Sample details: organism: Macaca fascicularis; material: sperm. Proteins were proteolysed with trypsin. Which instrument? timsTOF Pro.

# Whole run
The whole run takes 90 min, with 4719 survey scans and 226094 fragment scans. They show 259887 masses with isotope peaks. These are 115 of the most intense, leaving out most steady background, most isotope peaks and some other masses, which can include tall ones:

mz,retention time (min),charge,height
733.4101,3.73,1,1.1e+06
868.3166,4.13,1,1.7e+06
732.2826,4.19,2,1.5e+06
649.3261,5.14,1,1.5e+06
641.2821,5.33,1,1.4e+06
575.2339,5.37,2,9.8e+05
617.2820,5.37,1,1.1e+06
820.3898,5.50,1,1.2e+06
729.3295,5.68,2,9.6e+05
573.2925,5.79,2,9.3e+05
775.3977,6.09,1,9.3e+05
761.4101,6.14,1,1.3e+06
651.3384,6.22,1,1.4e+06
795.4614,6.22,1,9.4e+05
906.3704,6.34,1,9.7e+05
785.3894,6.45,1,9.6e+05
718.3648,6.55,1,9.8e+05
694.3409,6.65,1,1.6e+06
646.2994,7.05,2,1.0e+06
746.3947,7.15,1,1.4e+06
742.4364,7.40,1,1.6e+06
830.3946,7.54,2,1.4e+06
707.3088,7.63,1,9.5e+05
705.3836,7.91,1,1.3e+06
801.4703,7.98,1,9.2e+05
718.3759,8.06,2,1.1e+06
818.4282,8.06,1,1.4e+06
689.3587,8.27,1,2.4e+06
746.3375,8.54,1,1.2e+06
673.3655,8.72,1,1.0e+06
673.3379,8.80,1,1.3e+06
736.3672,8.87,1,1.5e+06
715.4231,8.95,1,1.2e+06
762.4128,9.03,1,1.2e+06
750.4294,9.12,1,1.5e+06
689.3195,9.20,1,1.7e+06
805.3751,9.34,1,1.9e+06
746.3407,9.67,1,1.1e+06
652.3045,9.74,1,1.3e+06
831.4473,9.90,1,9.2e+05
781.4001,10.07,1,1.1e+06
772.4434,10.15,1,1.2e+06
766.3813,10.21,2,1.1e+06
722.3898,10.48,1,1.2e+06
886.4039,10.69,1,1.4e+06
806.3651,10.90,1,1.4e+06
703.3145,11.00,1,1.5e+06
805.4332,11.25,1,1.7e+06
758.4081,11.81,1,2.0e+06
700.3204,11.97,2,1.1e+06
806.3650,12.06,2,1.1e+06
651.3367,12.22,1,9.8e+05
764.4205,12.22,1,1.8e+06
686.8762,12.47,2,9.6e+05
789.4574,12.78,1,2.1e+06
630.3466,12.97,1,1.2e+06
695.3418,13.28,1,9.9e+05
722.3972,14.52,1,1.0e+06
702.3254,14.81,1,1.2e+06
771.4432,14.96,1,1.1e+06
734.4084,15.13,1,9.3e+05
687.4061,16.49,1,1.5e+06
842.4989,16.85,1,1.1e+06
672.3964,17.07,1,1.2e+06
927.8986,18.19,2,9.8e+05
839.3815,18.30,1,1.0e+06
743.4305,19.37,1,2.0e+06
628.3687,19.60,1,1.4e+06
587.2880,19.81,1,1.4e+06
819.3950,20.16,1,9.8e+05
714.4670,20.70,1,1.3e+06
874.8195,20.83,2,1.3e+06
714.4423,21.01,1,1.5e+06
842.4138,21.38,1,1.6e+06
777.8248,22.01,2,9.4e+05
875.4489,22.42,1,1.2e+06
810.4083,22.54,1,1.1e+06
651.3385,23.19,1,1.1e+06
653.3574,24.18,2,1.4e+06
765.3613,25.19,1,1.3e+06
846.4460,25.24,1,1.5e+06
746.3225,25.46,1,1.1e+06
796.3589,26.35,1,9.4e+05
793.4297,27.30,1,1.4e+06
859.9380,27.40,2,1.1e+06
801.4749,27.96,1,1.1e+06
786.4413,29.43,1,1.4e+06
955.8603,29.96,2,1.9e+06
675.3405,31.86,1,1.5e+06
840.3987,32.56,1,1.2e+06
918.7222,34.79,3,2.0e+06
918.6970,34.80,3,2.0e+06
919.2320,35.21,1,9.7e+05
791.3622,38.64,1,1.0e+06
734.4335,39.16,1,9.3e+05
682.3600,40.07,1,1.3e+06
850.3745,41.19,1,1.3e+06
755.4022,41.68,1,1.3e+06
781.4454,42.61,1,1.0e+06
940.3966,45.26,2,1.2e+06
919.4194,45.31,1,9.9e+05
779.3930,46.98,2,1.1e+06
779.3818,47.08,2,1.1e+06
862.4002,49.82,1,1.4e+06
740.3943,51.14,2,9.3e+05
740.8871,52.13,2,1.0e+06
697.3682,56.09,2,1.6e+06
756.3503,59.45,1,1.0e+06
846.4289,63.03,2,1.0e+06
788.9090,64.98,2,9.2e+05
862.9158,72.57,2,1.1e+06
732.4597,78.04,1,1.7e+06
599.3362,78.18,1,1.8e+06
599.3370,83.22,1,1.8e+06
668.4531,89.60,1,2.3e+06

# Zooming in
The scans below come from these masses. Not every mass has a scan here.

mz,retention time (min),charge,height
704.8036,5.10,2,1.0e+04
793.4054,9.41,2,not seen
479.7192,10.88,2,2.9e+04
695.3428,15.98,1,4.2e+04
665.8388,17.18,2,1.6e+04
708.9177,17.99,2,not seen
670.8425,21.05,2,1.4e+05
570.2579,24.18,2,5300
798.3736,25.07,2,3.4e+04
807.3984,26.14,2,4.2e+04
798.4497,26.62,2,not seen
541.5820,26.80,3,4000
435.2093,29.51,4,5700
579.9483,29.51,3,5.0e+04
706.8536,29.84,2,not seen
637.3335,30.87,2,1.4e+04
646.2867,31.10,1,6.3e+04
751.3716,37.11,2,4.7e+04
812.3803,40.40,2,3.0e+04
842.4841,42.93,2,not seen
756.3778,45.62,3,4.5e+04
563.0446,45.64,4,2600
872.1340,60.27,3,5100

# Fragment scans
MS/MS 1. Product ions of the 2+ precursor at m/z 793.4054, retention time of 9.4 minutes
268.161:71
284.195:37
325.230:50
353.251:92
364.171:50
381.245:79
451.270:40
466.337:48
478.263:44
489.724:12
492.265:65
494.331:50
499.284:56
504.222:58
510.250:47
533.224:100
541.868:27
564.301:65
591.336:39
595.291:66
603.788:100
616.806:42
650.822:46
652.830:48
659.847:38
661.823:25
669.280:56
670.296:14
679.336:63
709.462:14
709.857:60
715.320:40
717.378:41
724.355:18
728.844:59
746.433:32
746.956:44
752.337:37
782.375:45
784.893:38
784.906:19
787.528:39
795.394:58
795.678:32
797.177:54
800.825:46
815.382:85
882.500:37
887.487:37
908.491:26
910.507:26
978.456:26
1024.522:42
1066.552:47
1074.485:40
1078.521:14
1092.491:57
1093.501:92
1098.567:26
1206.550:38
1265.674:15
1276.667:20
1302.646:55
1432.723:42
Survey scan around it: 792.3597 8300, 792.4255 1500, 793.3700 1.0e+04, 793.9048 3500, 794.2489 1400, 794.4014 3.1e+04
Ions assigned: 492.265 y4+, 815.382 y7+ +HDA, 978.456 y8+ +Y, 489.724 y8++, 1092.491 y9+ +N, 659.847 y11++ +LL, 268.161 b3+ +GPL, 381.245 b4+ +L, 494.331 b5+ +L, 908.491 b8+ +NYH, 1302.646 b12+, 1074.485 y9-H2O+, 650.822 y11-H2O++, 591.336 b6-NH3+, 353.251 a4+, 466.337 a5+, 784.906 precursor-NH3++
ID: GPLLLNYHDAHAHK
Chance of being right: 0.99
Other possibilities: none

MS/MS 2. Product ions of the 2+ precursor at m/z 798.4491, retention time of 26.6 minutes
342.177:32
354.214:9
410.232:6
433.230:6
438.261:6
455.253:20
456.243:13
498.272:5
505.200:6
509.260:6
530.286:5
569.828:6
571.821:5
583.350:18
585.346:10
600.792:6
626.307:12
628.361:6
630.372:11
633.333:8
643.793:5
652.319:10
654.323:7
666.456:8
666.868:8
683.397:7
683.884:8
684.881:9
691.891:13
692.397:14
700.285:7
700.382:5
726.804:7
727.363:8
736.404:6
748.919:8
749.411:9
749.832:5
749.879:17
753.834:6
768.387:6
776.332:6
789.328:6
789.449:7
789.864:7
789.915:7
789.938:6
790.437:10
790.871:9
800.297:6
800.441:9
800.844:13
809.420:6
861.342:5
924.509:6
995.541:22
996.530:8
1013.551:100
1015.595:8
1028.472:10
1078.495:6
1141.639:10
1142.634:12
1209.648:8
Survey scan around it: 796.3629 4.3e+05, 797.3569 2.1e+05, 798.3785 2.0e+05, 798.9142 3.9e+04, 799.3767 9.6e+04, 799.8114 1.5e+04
Ions assigned: 630.372 y6+, 1013.551 y11+, 1141.639 y12+ +K, 691.891 y14++ +QL, 455.253 b4+, 583.350 b5+ +K, 633.333 b13++, 683.397 y7-H2O+, 995.541 y11-H2O+, 996.530 y11-NH3+, 498.272 y11-H2O++, 789.449 precursor-H2O++, 789.938 precursor-NH3++, 692.397 y14++ 13C, 790.437 precursor-NH3++ 13C, 1142.634 y12+ 13C
ID: NVQLKPGGTALEGIAK
Chance of being right: 0.90
Other possibilities: none

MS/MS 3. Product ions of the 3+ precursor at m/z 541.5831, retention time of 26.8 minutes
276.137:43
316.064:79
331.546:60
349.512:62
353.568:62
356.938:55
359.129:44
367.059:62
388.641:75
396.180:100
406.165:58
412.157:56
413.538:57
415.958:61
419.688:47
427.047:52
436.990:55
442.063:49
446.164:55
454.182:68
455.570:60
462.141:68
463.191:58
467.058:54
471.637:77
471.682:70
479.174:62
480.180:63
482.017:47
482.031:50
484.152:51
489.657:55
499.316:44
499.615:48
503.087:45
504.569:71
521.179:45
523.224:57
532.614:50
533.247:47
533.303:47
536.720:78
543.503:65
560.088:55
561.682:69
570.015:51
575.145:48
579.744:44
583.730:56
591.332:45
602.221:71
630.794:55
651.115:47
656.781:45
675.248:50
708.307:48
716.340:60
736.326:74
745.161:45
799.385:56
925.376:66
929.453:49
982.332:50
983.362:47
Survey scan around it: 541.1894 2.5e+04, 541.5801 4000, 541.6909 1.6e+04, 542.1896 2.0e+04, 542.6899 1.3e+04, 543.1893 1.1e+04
Ions assigned: nothing assigned
ID: unknown

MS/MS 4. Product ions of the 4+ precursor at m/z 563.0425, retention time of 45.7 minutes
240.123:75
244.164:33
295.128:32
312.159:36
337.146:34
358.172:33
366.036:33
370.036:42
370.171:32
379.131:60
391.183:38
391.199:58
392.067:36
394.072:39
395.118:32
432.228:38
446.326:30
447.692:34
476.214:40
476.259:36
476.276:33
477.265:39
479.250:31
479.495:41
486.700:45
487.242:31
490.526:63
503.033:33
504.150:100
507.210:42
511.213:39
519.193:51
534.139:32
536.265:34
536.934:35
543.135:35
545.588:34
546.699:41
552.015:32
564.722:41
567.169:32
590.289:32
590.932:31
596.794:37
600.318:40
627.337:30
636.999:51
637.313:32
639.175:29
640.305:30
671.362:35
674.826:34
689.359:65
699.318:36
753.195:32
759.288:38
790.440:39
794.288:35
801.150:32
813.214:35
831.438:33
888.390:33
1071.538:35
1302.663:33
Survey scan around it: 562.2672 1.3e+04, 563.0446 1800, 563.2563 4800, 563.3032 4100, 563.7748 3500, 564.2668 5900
Ions assigned: nothing assigned
ID: none found

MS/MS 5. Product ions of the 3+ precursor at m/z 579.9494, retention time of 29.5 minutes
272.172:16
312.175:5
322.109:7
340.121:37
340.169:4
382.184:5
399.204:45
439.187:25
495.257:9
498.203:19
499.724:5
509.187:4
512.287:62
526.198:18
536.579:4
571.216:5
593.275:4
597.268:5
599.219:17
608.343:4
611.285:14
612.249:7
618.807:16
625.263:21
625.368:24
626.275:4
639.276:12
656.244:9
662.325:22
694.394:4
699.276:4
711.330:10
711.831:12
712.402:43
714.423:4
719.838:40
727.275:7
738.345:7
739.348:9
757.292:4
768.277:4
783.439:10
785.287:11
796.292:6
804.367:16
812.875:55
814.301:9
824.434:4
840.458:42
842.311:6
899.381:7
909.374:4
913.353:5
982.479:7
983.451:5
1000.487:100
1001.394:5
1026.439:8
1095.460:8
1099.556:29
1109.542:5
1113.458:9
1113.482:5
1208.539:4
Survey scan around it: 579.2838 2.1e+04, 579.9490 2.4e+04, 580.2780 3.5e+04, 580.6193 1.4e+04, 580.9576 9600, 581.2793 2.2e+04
Ions assigned: 312.175 y2+ +HR, 399.204 y3+ +S, 512.287 y4+ +L, 625.368 y5+ +L, 712.402 y6+ +S, 783.439 y7+ +A, 840.458 y8+ +G, 1000.487 y9+ +C[Carbamidomethyl], 1099.556 y10+ +V, 618.807 y11++ +H, 662.325 y12++ +S, 719.838 y13++ +D, 812.875 y14++ +W, 639.276 b5+, 738.345 b6+ +V, 1026.439 b9+ +C[Carbamidomethyl]GA, 1113.458 b10+ +S, 382.184 y3-NH3+, 495.257 y4-NH3+, 608.343 y5-NH3+, 694.394 y6-H2O+, 982.479 y9-H2O+, 983.451 y9-NH3+, 711.330 y13-NH3++, 804.367 y14-NH3++, 1095.460 b10-H2O+, 1208.539 b11-H2O+, 272.172 a2+, 611.285 a5+, 322.109 internal DSH-H2O, 340.121 internal DSH, 439.187 internal DSHV, 526.198 internal WDSH, 711.831 y13-NH3++ 13C
ID: LWDSHVC[Carbamidomethyl]GASLLSHR
Chance of being right: 0.99
Other possibilities: none

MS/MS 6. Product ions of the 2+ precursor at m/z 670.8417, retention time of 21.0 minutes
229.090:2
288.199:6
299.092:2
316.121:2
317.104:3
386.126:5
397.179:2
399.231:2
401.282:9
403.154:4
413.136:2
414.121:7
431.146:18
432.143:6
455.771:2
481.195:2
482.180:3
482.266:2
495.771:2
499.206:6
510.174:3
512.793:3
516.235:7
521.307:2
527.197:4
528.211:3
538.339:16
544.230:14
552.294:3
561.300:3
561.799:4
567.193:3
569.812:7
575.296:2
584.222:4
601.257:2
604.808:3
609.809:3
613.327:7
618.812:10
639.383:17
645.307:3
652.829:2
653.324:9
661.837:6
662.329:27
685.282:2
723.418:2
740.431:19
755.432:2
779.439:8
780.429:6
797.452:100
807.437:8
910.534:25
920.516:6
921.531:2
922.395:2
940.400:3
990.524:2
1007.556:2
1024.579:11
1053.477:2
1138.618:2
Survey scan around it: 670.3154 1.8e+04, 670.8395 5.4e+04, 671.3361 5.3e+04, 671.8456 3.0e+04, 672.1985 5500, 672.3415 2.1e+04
Ions assigned: 288.199 y2+ +LR, 401.282 y3+ +L, 538.339 y4+ +H, 639.383 y5+ +T, 740.431 y6+ +T, 797.452 y7+ +G, 399.231 y7++, 910.534 y8+ +L, 455.771 y8++, 1024.579 y9+ +N, 512.793 y9++, 1138.618 y10+ +N, 569.812 y10++, 613.327 y11++ +S, 317.104 b3+ +DSN, 431.146 b4+ +N, 544.230 b5+ +L, 940.400 b9+, 1053.477 b10+ +L, 521.307 y4-NH3+, 779.439 y7-H2O+, 780.429 y7-NH3+, 1007.556 y9-NH3+, 561.300 y10-NH3++, 299.092 b3-H2O+, 413.136 b4-H2O+, 414.121 b4-NH3+, 527.197 b5-NH3+, 584.222 b6-NH3+, 922.395 b9-H2O+, 403.154 a4+, 516.235 a5+, 661.837 precursor-H2O++, 662.329 precursor-NH3++, 229.090 internal NN, 316.121 internal SNN, 397.179 internal GTTH, 561.799 y10-NH3++ 13C
ID: DSNNLGTTHLLR
Chance of being right: 0.99
Other possibilities: none

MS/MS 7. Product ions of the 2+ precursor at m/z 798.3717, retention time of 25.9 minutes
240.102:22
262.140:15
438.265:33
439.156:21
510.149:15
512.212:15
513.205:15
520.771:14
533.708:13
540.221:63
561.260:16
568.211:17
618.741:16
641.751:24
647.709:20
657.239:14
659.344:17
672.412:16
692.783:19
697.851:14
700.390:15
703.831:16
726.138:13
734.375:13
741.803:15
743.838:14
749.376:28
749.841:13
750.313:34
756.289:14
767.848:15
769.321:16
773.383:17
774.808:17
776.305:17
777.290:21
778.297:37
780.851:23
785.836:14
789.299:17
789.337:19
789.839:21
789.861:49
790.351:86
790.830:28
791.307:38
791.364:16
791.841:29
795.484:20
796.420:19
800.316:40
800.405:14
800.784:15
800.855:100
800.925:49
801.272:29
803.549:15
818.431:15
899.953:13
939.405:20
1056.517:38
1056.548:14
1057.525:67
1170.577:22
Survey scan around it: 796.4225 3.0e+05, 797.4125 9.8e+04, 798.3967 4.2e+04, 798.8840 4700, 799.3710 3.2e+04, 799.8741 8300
Ions assigned: 659.344 y5+, 773.383 y6+ +N, 1056.548 y9+ +PSV, 1170.577 y10+ +N, 240.102 b2+ +QE[Dehydrated], 540.221 b4+ +WN, 789.861 precursor-NH3++
ID: QE[Dehydrated]WNPSVNENQLR
Chance of being right: 0.30
Other possibilities: none

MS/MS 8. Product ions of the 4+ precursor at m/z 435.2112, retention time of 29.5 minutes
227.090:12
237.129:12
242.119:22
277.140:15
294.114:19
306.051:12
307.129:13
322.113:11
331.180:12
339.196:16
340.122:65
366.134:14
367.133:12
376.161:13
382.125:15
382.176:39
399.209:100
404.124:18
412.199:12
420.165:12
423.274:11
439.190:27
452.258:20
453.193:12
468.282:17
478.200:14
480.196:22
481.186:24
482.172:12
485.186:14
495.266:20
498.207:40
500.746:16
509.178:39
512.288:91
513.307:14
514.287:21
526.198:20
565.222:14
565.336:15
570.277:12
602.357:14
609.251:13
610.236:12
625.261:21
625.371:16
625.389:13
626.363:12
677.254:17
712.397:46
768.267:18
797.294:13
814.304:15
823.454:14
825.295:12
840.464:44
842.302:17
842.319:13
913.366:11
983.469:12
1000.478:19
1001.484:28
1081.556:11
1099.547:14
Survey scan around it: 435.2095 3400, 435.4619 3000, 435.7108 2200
Same neutral mass as scan 5, in a different charge state and at about the same time. The peaks in common include scan 5's y3+, y4+, y5+, y6+, y8+, y9+ and y10+.
Ions assigned: 399.209 y3+ +SHR, 512.288 y4+ +L, 625.371 y5+ +L, 712.397 y6+ +S, 840.464 y8+ +GA, 1000.478 y9+ +C[Carbamidomethyl], 500.746 y9++, 1099.547 y10+ +V, 478.200 b8++, 382.176 y3-NH3+, 495.266 y4-NH3+, 823.454 y8-NH3+, 983.469 y9-NH3+, 1081.556 y10-H2O+, 322.113 internal DSH-H2O, 340.122 internal DSH, 439.190 internal DSHV, 526.198 internal WDSH
ID: LWDSHVC[Carbamidomethyl]GASLLSHR
Chance of being right: 0.99
Other possibilities: none

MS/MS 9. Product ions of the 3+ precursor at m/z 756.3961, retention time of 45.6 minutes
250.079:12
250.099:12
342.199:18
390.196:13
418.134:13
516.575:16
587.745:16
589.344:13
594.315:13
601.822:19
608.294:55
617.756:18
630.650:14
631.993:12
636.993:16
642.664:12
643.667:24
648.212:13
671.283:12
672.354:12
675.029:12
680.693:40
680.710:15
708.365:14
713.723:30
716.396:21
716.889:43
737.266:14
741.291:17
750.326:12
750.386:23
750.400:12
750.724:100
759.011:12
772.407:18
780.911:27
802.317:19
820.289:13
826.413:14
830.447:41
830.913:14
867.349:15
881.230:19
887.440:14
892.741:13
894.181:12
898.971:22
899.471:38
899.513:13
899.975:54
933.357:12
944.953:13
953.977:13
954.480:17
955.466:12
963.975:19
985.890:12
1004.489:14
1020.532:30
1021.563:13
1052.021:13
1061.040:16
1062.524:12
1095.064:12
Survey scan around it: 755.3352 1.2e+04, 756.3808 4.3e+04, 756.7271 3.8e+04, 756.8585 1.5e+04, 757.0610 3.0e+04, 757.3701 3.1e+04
Ions assigned: 589.344 y5+, 716.396 y12++, 780.911 y13++ +E, 830.447 y14++ +V, 898.971 y15++ +H, 642.664 y16+++ +E, 342.199 b3+ +EVL, 608.294 b5+ +EH, 601.822 b10++, 953.977 b16++, 1004.489 b17++ +T, 1061.040 b18++ +L, 772.407 y13-NH3++, 954.480 y16-H2O++, 830.913 b14-H2O++, 887.440 b15-H2O++, 944.953 b16-H2O++, 1052.021 b18-H2O++, 750.400 precursor-H2O+++, 750.724 precursor-NH3+++, 899.471 y15++ 13C, 899.975 y15++ 13C2
ID: EVLEHVEPLRPYESLDTLK
Chance of being right: 0.99
Other possibilities: none

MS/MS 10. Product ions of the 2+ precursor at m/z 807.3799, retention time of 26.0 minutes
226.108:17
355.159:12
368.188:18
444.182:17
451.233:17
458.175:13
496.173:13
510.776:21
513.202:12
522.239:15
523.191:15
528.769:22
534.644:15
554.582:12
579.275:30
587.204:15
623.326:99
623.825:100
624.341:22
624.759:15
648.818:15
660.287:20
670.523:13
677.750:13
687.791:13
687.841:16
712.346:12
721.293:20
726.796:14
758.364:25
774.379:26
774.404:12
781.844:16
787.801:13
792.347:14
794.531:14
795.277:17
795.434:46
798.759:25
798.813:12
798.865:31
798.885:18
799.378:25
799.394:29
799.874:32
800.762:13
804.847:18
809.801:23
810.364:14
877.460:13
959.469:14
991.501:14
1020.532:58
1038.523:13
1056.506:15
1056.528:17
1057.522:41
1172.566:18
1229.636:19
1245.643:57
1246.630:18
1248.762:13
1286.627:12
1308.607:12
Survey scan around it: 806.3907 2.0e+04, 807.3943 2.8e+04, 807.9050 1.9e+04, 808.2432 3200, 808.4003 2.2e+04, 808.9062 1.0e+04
Ions assigned: 1056.528 y9+, 528.769 y9++, 444.182 b3+ +QEW, 1038.523 y9-H2O+, 798.865 precursor-NH3++
ID: QEWNPSVNENQLR
Chance of being right: 0.60
Other possibilities: none

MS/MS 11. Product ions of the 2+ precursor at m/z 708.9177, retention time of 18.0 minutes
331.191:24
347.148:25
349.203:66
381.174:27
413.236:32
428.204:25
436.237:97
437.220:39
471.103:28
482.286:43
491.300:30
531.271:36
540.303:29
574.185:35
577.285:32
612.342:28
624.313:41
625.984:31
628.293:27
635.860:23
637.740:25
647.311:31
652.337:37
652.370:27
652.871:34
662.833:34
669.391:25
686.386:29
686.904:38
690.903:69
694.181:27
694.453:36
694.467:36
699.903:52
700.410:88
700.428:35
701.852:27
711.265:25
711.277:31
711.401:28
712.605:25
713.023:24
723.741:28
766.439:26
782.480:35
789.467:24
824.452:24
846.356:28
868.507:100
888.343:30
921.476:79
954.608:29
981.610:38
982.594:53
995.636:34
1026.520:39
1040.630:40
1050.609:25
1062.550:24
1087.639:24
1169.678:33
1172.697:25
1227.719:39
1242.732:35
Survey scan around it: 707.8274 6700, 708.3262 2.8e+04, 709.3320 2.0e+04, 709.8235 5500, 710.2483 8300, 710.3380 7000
Ions assigned: 349.203 y3+ +TTK, 436.237 y4+ +S, 824.452 y8+, 921.476 y9+ +P, 652.370 y12++ +LLR, 694.467 b6+, 868.507 b8+ +SS, 981.610 b9+ +I, 491.300 b9++, 1169.678 b11+ +ST, 635.860 b12++ +T, 331.191 y3-H2O+, 1050.609 b10-H2O+, 699.903 precursor-H2O++, 700.410 precursor-NH3++, 652.871 y12++ 13C
ID: ILLRPTSSISTTK
Chance of being right: 0.99
Other possibilities: none

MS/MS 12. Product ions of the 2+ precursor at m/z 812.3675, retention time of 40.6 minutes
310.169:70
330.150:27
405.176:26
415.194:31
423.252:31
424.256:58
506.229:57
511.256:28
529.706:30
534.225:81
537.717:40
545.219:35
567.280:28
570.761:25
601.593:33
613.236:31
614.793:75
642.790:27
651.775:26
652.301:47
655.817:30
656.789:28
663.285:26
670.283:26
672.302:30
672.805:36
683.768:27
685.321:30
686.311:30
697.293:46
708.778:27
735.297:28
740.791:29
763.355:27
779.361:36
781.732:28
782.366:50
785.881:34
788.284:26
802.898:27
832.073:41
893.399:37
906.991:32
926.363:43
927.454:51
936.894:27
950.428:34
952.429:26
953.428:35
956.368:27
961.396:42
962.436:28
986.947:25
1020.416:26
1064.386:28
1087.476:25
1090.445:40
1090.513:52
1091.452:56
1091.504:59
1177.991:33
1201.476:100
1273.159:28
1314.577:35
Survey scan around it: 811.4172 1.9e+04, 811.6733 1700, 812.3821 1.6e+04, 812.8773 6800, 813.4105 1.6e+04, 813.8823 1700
Ions assigned: 423.252 y3+ +IYK, 927.454 y7+, 1090.513 y8+ +Y, 534.225 b5+, 697.293 b6+ +Y, 926.363 b8+ +DN, 1201.476 b10+ +FQ, 1314.577 b11+ +I, 663.285 y10-NH3++
ID: [Gln->pyro-Glu]-QVADHYDNFQIYK
Chance of being right: 0.90
Other possibilities: none

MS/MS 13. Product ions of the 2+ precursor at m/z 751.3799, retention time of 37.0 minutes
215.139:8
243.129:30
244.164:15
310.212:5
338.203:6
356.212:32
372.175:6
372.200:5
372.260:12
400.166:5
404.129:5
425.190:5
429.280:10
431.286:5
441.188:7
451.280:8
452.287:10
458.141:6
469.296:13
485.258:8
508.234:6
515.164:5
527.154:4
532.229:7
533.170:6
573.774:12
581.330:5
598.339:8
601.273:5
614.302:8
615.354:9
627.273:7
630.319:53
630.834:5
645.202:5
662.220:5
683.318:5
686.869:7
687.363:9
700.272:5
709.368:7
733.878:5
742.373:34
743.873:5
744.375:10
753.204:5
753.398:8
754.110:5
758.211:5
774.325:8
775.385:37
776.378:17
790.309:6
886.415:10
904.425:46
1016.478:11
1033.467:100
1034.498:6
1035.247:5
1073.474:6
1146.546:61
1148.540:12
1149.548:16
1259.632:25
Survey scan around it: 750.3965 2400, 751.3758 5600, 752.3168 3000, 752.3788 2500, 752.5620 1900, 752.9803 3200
Ions assigned: 244.164 y2+ +PK, 372.260 y3+ +K, 429.280 y4+ +G, 615.354 y5+ +W, 775.385 y6+ +C[Carbamidomethyl], 904.425 y7+ +E, 1033.467 y8+ +E, 1146.546 y9+ +L, 573.774 y9++, 1259.632 y10+ +L, 630.319 y10++, 686.869 y11++ +L, 243.129 b2+ +EL, 356.212 b3+ +L, 469.296 b4+ +L, 598.339 b5+ +E, 1073.474 b8+ +EC[Carbamidomethyl]W, 886.415 y7-H2O+, 508.234 y8-H2O++, 338.203 b3-H2O+, 451.280 b4-H2O+, 709.368 b6-H2O+, 215.139 a2+, 742.373 precursor-H2O++, 372.175 internal LEE, 372.200 internal WGK, 485.258 internal LLEE, 532.229 internal C[Carbamidomethyl]WGK
ID: ELLLEEC[Carbamidomethyl]WGKPK
Chance of being right: 0.99
Other possibilities: none

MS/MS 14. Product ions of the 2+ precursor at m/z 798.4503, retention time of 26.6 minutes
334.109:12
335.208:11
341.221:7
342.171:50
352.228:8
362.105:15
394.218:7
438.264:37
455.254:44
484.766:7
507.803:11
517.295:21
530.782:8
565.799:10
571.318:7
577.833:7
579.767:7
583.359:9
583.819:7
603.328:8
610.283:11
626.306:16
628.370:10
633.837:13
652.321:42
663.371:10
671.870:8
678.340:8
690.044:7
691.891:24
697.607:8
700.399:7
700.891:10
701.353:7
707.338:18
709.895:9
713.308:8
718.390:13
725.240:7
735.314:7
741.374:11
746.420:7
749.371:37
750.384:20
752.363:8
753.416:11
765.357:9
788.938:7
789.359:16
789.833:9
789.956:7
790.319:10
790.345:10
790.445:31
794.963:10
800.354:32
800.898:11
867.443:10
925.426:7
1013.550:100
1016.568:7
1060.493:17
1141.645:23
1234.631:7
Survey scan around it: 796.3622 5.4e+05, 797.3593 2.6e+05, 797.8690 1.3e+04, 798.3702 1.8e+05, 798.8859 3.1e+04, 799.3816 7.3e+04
Same precursor as scan 2 and at about the same time. Shared peaks include scan 2's b4+, b5+, y11+, y12+ and y14++.
Ions assigned: 517.295 y5+, 1013.550 y11+, 1141.645 y12+ +K, 571.318 y12++, 691.891 y14++ +QL, 342.171 b3+ +NVQ, 455.254 b4+ +L, 583.359 b5+ +K, 663.371 b6-NH3+, 789.956 precursor-NH3++
ID: NVQLKPGGTALEGIAK
Chance of being right: 0.90
Other possibilities: none

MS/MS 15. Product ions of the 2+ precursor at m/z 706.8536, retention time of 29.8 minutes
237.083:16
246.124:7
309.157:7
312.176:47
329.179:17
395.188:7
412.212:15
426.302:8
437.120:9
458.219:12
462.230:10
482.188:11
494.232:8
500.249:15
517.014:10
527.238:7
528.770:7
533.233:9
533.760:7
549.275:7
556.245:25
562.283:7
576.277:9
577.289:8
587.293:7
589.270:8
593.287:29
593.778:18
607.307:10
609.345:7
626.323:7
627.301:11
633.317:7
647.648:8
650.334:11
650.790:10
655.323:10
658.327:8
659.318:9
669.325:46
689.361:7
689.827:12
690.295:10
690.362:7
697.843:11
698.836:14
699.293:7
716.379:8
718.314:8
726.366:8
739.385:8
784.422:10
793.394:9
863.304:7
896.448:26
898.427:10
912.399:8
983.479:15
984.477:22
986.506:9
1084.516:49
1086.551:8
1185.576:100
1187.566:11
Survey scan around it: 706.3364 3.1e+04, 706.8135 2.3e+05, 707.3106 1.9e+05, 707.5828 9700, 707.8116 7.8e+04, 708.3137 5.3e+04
Ions assigned: 312.176 y2+ +HR, 556.245 y4+ +ED, 669.325 y5+ +I, 896.448 y7+ +NL, 983.479 y8+ +S, 1185.576 y10+ +TT, 593.287 y10++, 329.179 b3+ +NIT, 986.506 b9+, 533.760 y9-H2O++, 412.212 b4-H2O+, 726.366 b7-H2O+, 1084.516 b10-NH3+, 697.843 precursor-H2O++
ID: NITTSNLIEDHR
Chance of being right: 0.99
Other possibilities: none

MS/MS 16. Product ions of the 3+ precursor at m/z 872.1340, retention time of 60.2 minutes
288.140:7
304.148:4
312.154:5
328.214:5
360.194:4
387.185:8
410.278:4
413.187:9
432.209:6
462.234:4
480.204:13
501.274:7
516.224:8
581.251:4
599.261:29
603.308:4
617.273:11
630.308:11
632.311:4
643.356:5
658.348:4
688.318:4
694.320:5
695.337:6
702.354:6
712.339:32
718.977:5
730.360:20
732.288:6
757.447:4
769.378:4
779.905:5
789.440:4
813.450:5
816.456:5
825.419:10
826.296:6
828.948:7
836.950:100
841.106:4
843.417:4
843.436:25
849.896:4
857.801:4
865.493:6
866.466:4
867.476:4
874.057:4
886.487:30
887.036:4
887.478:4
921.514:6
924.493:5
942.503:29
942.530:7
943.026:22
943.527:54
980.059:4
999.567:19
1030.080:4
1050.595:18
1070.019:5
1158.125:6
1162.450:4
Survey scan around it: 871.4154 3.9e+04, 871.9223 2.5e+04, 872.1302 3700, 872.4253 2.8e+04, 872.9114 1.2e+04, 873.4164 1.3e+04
Ions assigned: 630.308 y6+, 836.950 y15++, 886.487 y16++ +V, 943.026 y17++ +I, 999.567 y18++ +I, 1158.125 y21++ +SET, 387.185 b4+, 516.224 b5+ +E, 617.273 b6+ +T, 730.360 b7+ +I, 843.436 b8+ +I, 942.503 b9+ +V, 779.905 y14-NH3++, 599.261 b6-H2O+, 712.339 b7-H2O+, 825.419 b8-H2O+, 924.493 b9-H2O+, 702.354 a7+, 866.466 precursor-NH3+++
ID: ADLSETIIVPPK[Carbamyl]VSILQHPASNNK
Chance of being right: 0.25
Other possibilities: none

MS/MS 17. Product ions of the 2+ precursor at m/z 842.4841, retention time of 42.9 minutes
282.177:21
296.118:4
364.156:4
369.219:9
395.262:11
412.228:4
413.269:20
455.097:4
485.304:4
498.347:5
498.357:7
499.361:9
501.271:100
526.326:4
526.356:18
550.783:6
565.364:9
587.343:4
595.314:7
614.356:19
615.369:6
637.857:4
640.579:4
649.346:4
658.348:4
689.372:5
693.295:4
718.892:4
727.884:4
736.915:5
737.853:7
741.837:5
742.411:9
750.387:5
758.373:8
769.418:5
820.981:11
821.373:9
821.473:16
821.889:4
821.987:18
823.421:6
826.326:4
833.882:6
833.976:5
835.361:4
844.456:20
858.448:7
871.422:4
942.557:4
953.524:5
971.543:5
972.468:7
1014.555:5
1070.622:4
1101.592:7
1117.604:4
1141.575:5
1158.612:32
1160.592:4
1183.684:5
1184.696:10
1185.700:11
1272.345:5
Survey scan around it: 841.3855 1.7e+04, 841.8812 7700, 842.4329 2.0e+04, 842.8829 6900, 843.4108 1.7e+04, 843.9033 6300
Ions assigned: 501.271 y4+, 614.356 y5+ +I, 742.411 y6+ +Q, 1014.555 y8+ +K[Carbamyl]T, 1101.592 y9+ +S, 1158.612 y10+ +G, 413.269 b4+, 526.356 b5+ +I, 942.557 b9+, 1070.622 b10+ +Q, 1183.684 b11+ +I, 1141.575 y10-NH3+, 727.884 y13-NH3++, 282.177 b3-H2O+, 395.262 b4-H2O+, 565.364 b6-H2O+, 498.357 a5+, 833.976 precursor-NH3++
ID: LVSLIGSK[Carbamyl]TQIPTQR
Chance of being right: 0.90
Other possibilities: none

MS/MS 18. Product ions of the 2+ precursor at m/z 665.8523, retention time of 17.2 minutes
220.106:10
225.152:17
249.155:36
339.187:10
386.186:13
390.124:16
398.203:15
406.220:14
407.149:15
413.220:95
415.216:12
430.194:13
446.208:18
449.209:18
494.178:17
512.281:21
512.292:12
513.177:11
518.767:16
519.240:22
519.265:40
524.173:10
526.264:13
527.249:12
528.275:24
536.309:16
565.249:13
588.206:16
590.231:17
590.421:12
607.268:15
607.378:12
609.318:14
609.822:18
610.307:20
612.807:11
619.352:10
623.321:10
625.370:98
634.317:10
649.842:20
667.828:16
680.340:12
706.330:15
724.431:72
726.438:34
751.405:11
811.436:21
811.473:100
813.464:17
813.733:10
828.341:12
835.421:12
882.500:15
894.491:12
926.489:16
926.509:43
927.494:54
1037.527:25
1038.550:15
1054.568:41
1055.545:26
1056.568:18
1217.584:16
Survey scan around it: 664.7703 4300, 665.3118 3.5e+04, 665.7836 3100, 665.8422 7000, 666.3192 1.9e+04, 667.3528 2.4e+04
Ions assigned: 413.220 y3+ +HTR, 512.292 y4+ +V, 625.370 y5+ +L, 724.431 y6+ +V, 811.473 y7+ +S, 926.509 y8+ +D, 1054.568 y9+ +Q, 609.318 y10++ +Y, 607.268 b5+, 706.330 b6+ +V, 1055.545 b9+ +LVH, 528.275 b9++, 607.378 y5-H2O+, 518.767 y9-H2O++, 590.231 b5-NH3+, 1037.527 b9-H2O+, 519.265 b9-H2O++, 249.155 a2+, 415.216 internal DSVL, 609.822 y10++ 13C
ID: LYQDSVLVHTR
Chance of being right: 0.99
Other possibilities: none

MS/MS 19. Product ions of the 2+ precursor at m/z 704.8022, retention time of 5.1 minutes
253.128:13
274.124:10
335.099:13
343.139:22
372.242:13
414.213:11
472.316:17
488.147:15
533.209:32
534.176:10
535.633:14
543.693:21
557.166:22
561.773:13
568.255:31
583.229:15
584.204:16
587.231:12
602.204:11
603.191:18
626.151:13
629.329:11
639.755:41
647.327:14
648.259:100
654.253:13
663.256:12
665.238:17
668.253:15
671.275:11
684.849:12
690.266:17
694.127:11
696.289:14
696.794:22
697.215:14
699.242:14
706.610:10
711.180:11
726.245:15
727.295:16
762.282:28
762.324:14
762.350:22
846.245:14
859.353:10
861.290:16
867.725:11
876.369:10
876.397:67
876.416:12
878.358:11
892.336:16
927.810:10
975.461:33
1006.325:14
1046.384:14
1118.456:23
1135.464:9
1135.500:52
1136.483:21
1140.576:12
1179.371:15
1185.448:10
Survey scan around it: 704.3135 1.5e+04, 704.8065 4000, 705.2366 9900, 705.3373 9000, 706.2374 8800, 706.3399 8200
Ions assigned: 647.327 y5+, 762.350 y6+ +D, 876.397 y7+ +N, 975.461 y8+ +V, 1135.500 y9+ +C[Carbamidomethyl], 568.255 y9++, 648.259 y10++ +C[Carbamidomethyl], 274.124 b2+ +LC[Carbamidomethyl], 533.209 b4+ +C[Carbamidomethyl]V, 762.282 b6+ +ND, 629.329 y5-H2O+, 859.353 y7-NH3+, 1118.456 y9-NH3+, 639.755 y10-NH3++, 696.289 precursor-NH3++, 534.176 internal C[Carbamidomethyl]C[Carbamidomethyl]VN, 696.794 precursor-NH3++ 13C
ID: LC[Carbamidomethyl]C[Carbamidomethyl]VNDEENKK
Chance of being right: 0.99
Other possibilities: none

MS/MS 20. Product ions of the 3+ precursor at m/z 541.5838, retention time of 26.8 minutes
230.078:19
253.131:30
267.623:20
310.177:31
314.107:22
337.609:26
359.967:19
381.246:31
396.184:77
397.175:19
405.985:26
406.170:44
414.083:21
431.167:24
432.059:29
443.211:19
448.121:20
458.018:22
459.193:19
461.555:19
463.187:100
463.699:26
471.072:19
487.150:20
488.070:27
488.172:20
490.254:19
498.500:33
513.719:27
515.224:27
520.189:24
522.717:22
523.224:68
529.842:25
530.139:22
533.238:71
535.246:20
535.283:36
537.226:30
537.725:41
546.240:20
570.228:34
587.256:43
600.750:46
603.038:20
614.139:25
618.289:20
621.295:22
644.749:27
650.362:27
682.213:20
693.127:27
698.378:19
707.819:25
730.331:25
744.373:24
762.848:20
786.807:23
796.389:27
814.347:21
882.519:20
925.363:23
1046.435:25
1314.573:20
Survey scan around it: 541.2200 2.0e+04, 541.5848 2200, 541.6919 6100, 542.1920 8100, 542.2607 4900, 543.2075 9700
Ions assigned: 310.177 y2+ +YK, 698.378 y5+ +FQI, 396.184 b4+, 533.238 b5+ +H, 406.170 b7++ +YD, 925.363 b8+ +N, 463.187 b8++, 600.750 b10++ +FQ, 515.224 b5-H2O+
ID: QVAD[Dehydrated]HYDNFQIYK
Chance of being right: 0.65
Other possibilities: QVADHYD[Dehydrated]NFQIYK, probability 0.15
Same sequence; the site is what is uncertain.

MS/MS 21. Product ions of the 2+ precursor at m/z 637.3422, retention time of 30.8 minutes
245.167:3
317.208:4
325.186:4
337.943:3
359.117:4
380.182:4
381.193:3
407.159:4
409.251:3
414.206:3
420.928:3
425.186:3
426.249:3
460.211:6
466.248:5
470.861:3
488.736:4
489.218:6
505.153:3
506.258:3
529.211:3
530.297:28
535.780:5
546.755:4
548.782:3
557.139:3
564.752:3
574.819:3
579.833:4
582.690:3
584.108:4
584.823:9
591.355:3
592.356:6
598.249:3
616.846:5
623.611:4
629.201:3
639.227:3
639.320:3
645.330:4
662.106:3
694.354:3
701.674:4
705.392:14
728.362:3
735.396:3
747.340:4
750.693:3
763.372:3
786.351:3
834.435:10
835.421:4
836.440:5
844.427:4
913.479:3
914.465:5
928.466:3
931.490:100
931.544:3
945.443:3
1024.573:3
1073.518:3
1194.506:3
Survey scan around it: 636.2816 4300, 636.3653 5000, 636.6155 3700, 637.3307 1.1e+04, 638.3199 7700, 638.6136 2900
Ions assigned: 591.355 y5+, 705.392 y6+ +N, 834.435 y7+ +E, 931.490 y8+ +P, 466.248 y8++, 530.297 y9++ +K, 579.833 y10++ +V, 913.479 y8-H2O+, 914.465 y8-NH3+, 325.186 b3-H2O+
ID: DVKPENFLVGR
Chance of being right: 0.99
Other possibilities: none

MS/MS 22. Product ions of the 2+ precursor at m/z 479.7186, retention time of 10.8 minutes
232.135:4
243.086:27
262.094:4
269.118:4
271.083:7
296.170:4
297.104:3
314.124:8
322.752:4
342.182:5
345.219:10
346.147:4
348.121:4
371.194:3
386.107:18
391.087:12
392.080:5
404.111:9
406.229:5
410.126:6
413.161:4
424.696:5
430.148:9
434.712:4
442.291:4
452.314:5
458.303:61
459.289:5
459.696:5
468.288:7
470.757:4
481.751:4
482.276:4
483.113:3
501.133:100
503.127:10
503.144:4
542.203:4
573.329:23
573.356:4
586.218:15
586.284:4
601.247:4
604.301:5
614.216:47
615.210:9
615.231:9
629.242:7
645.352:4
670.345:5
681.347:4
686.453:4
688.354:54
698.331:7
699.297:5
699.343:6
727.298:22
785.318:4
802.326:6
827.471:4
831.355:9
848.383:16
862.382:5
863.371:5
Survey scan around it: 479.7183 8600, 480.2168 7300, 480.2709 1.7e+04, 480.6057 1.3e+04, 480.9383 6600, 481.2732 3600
Ions assigned: nothing assigned
ID: not identified

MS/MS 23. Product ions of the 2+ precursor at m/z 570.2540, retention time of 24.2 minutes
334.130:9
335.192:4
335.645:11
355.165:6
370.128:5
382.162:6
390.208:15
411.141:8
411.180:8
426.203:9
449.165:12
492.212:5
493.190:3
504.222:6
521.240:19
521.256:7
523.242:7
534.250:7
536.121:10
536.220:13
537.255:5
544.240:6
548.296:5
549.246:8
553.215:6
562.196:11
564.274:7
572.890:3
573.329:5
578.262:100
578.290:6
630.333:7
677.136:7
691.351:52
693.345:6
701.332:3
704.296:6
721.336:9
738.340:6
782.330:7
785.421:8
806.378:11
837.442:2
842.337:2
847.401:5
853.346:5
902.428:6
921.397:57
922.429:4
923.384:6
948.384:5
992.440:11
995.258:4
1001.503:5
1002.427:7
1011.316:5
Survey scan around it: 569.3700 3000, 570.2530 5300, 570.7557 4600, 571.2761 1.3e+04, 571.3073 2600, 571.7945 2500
Ions assigned: 390.208 y4+, 521.256 y5+ +M, 578.262 y6+ +G, 691.351 y7+ +L, 806.378 y8+ +D, 921.397 y9+ +D, 992.440 y10+ +A, 449.165 b4+, 504.222 y5-NH3+, 544.240 b5-H2O+
ID: FADDLGMGGTR
Chance of being right: 0.99
Other possibilities: none

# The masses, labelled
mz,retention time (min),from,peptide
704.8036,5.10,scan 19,LC[Carbamidomethyl]C[Carbamidomethyl]VNDEENKK
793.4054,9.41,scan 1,GPLLLNYHDAHAHK
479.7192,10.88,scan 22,unassigned
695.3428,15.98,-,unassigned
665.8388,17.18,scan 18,LYQDSVLVHTR
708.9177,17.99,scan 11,ILLRPTSSISTTK
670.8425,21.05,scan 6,DSNNLGTTHLLR
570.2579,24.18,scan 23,FADDLGMGGTR
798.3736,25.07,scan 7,QE[Dehydrated]WNPSVNENQLR (only a guess)
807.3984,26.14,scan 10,QEWNPSVNENQLR (uncertain)
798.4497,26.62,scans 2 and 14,NVQLKPGGTALEGIAK
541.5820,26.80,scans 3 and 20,QVAD[Dehydrated]HYDNFQIYK (uncertain)
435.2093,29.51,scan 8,LWDSHVC[Carbamidomethyl]GASLLSHR
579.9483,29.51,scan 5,LWDSHVC[Carbamidomethyl]GASLLSHR
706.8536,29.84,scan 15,NITTSNLIEDHR
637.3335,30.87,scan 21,DVKPENFLVGR
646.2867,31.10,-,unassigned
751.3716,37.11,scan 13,ELLLEEC[Carbamidomethyl]WGKPK
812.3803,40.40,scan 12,[Gln->pyro-Glu]-QVADHYDNFQIYK
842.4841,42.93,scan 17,LVSLIGSK[Carbamyl]TQIPTQR
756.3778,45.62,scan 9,EVLEHVEPLRPYESLDTLK
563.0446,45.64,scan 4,unassigned
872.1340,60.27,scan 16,ADLSETIIVPPK[Carbamyl]VSILQHPASNNK (only a guess)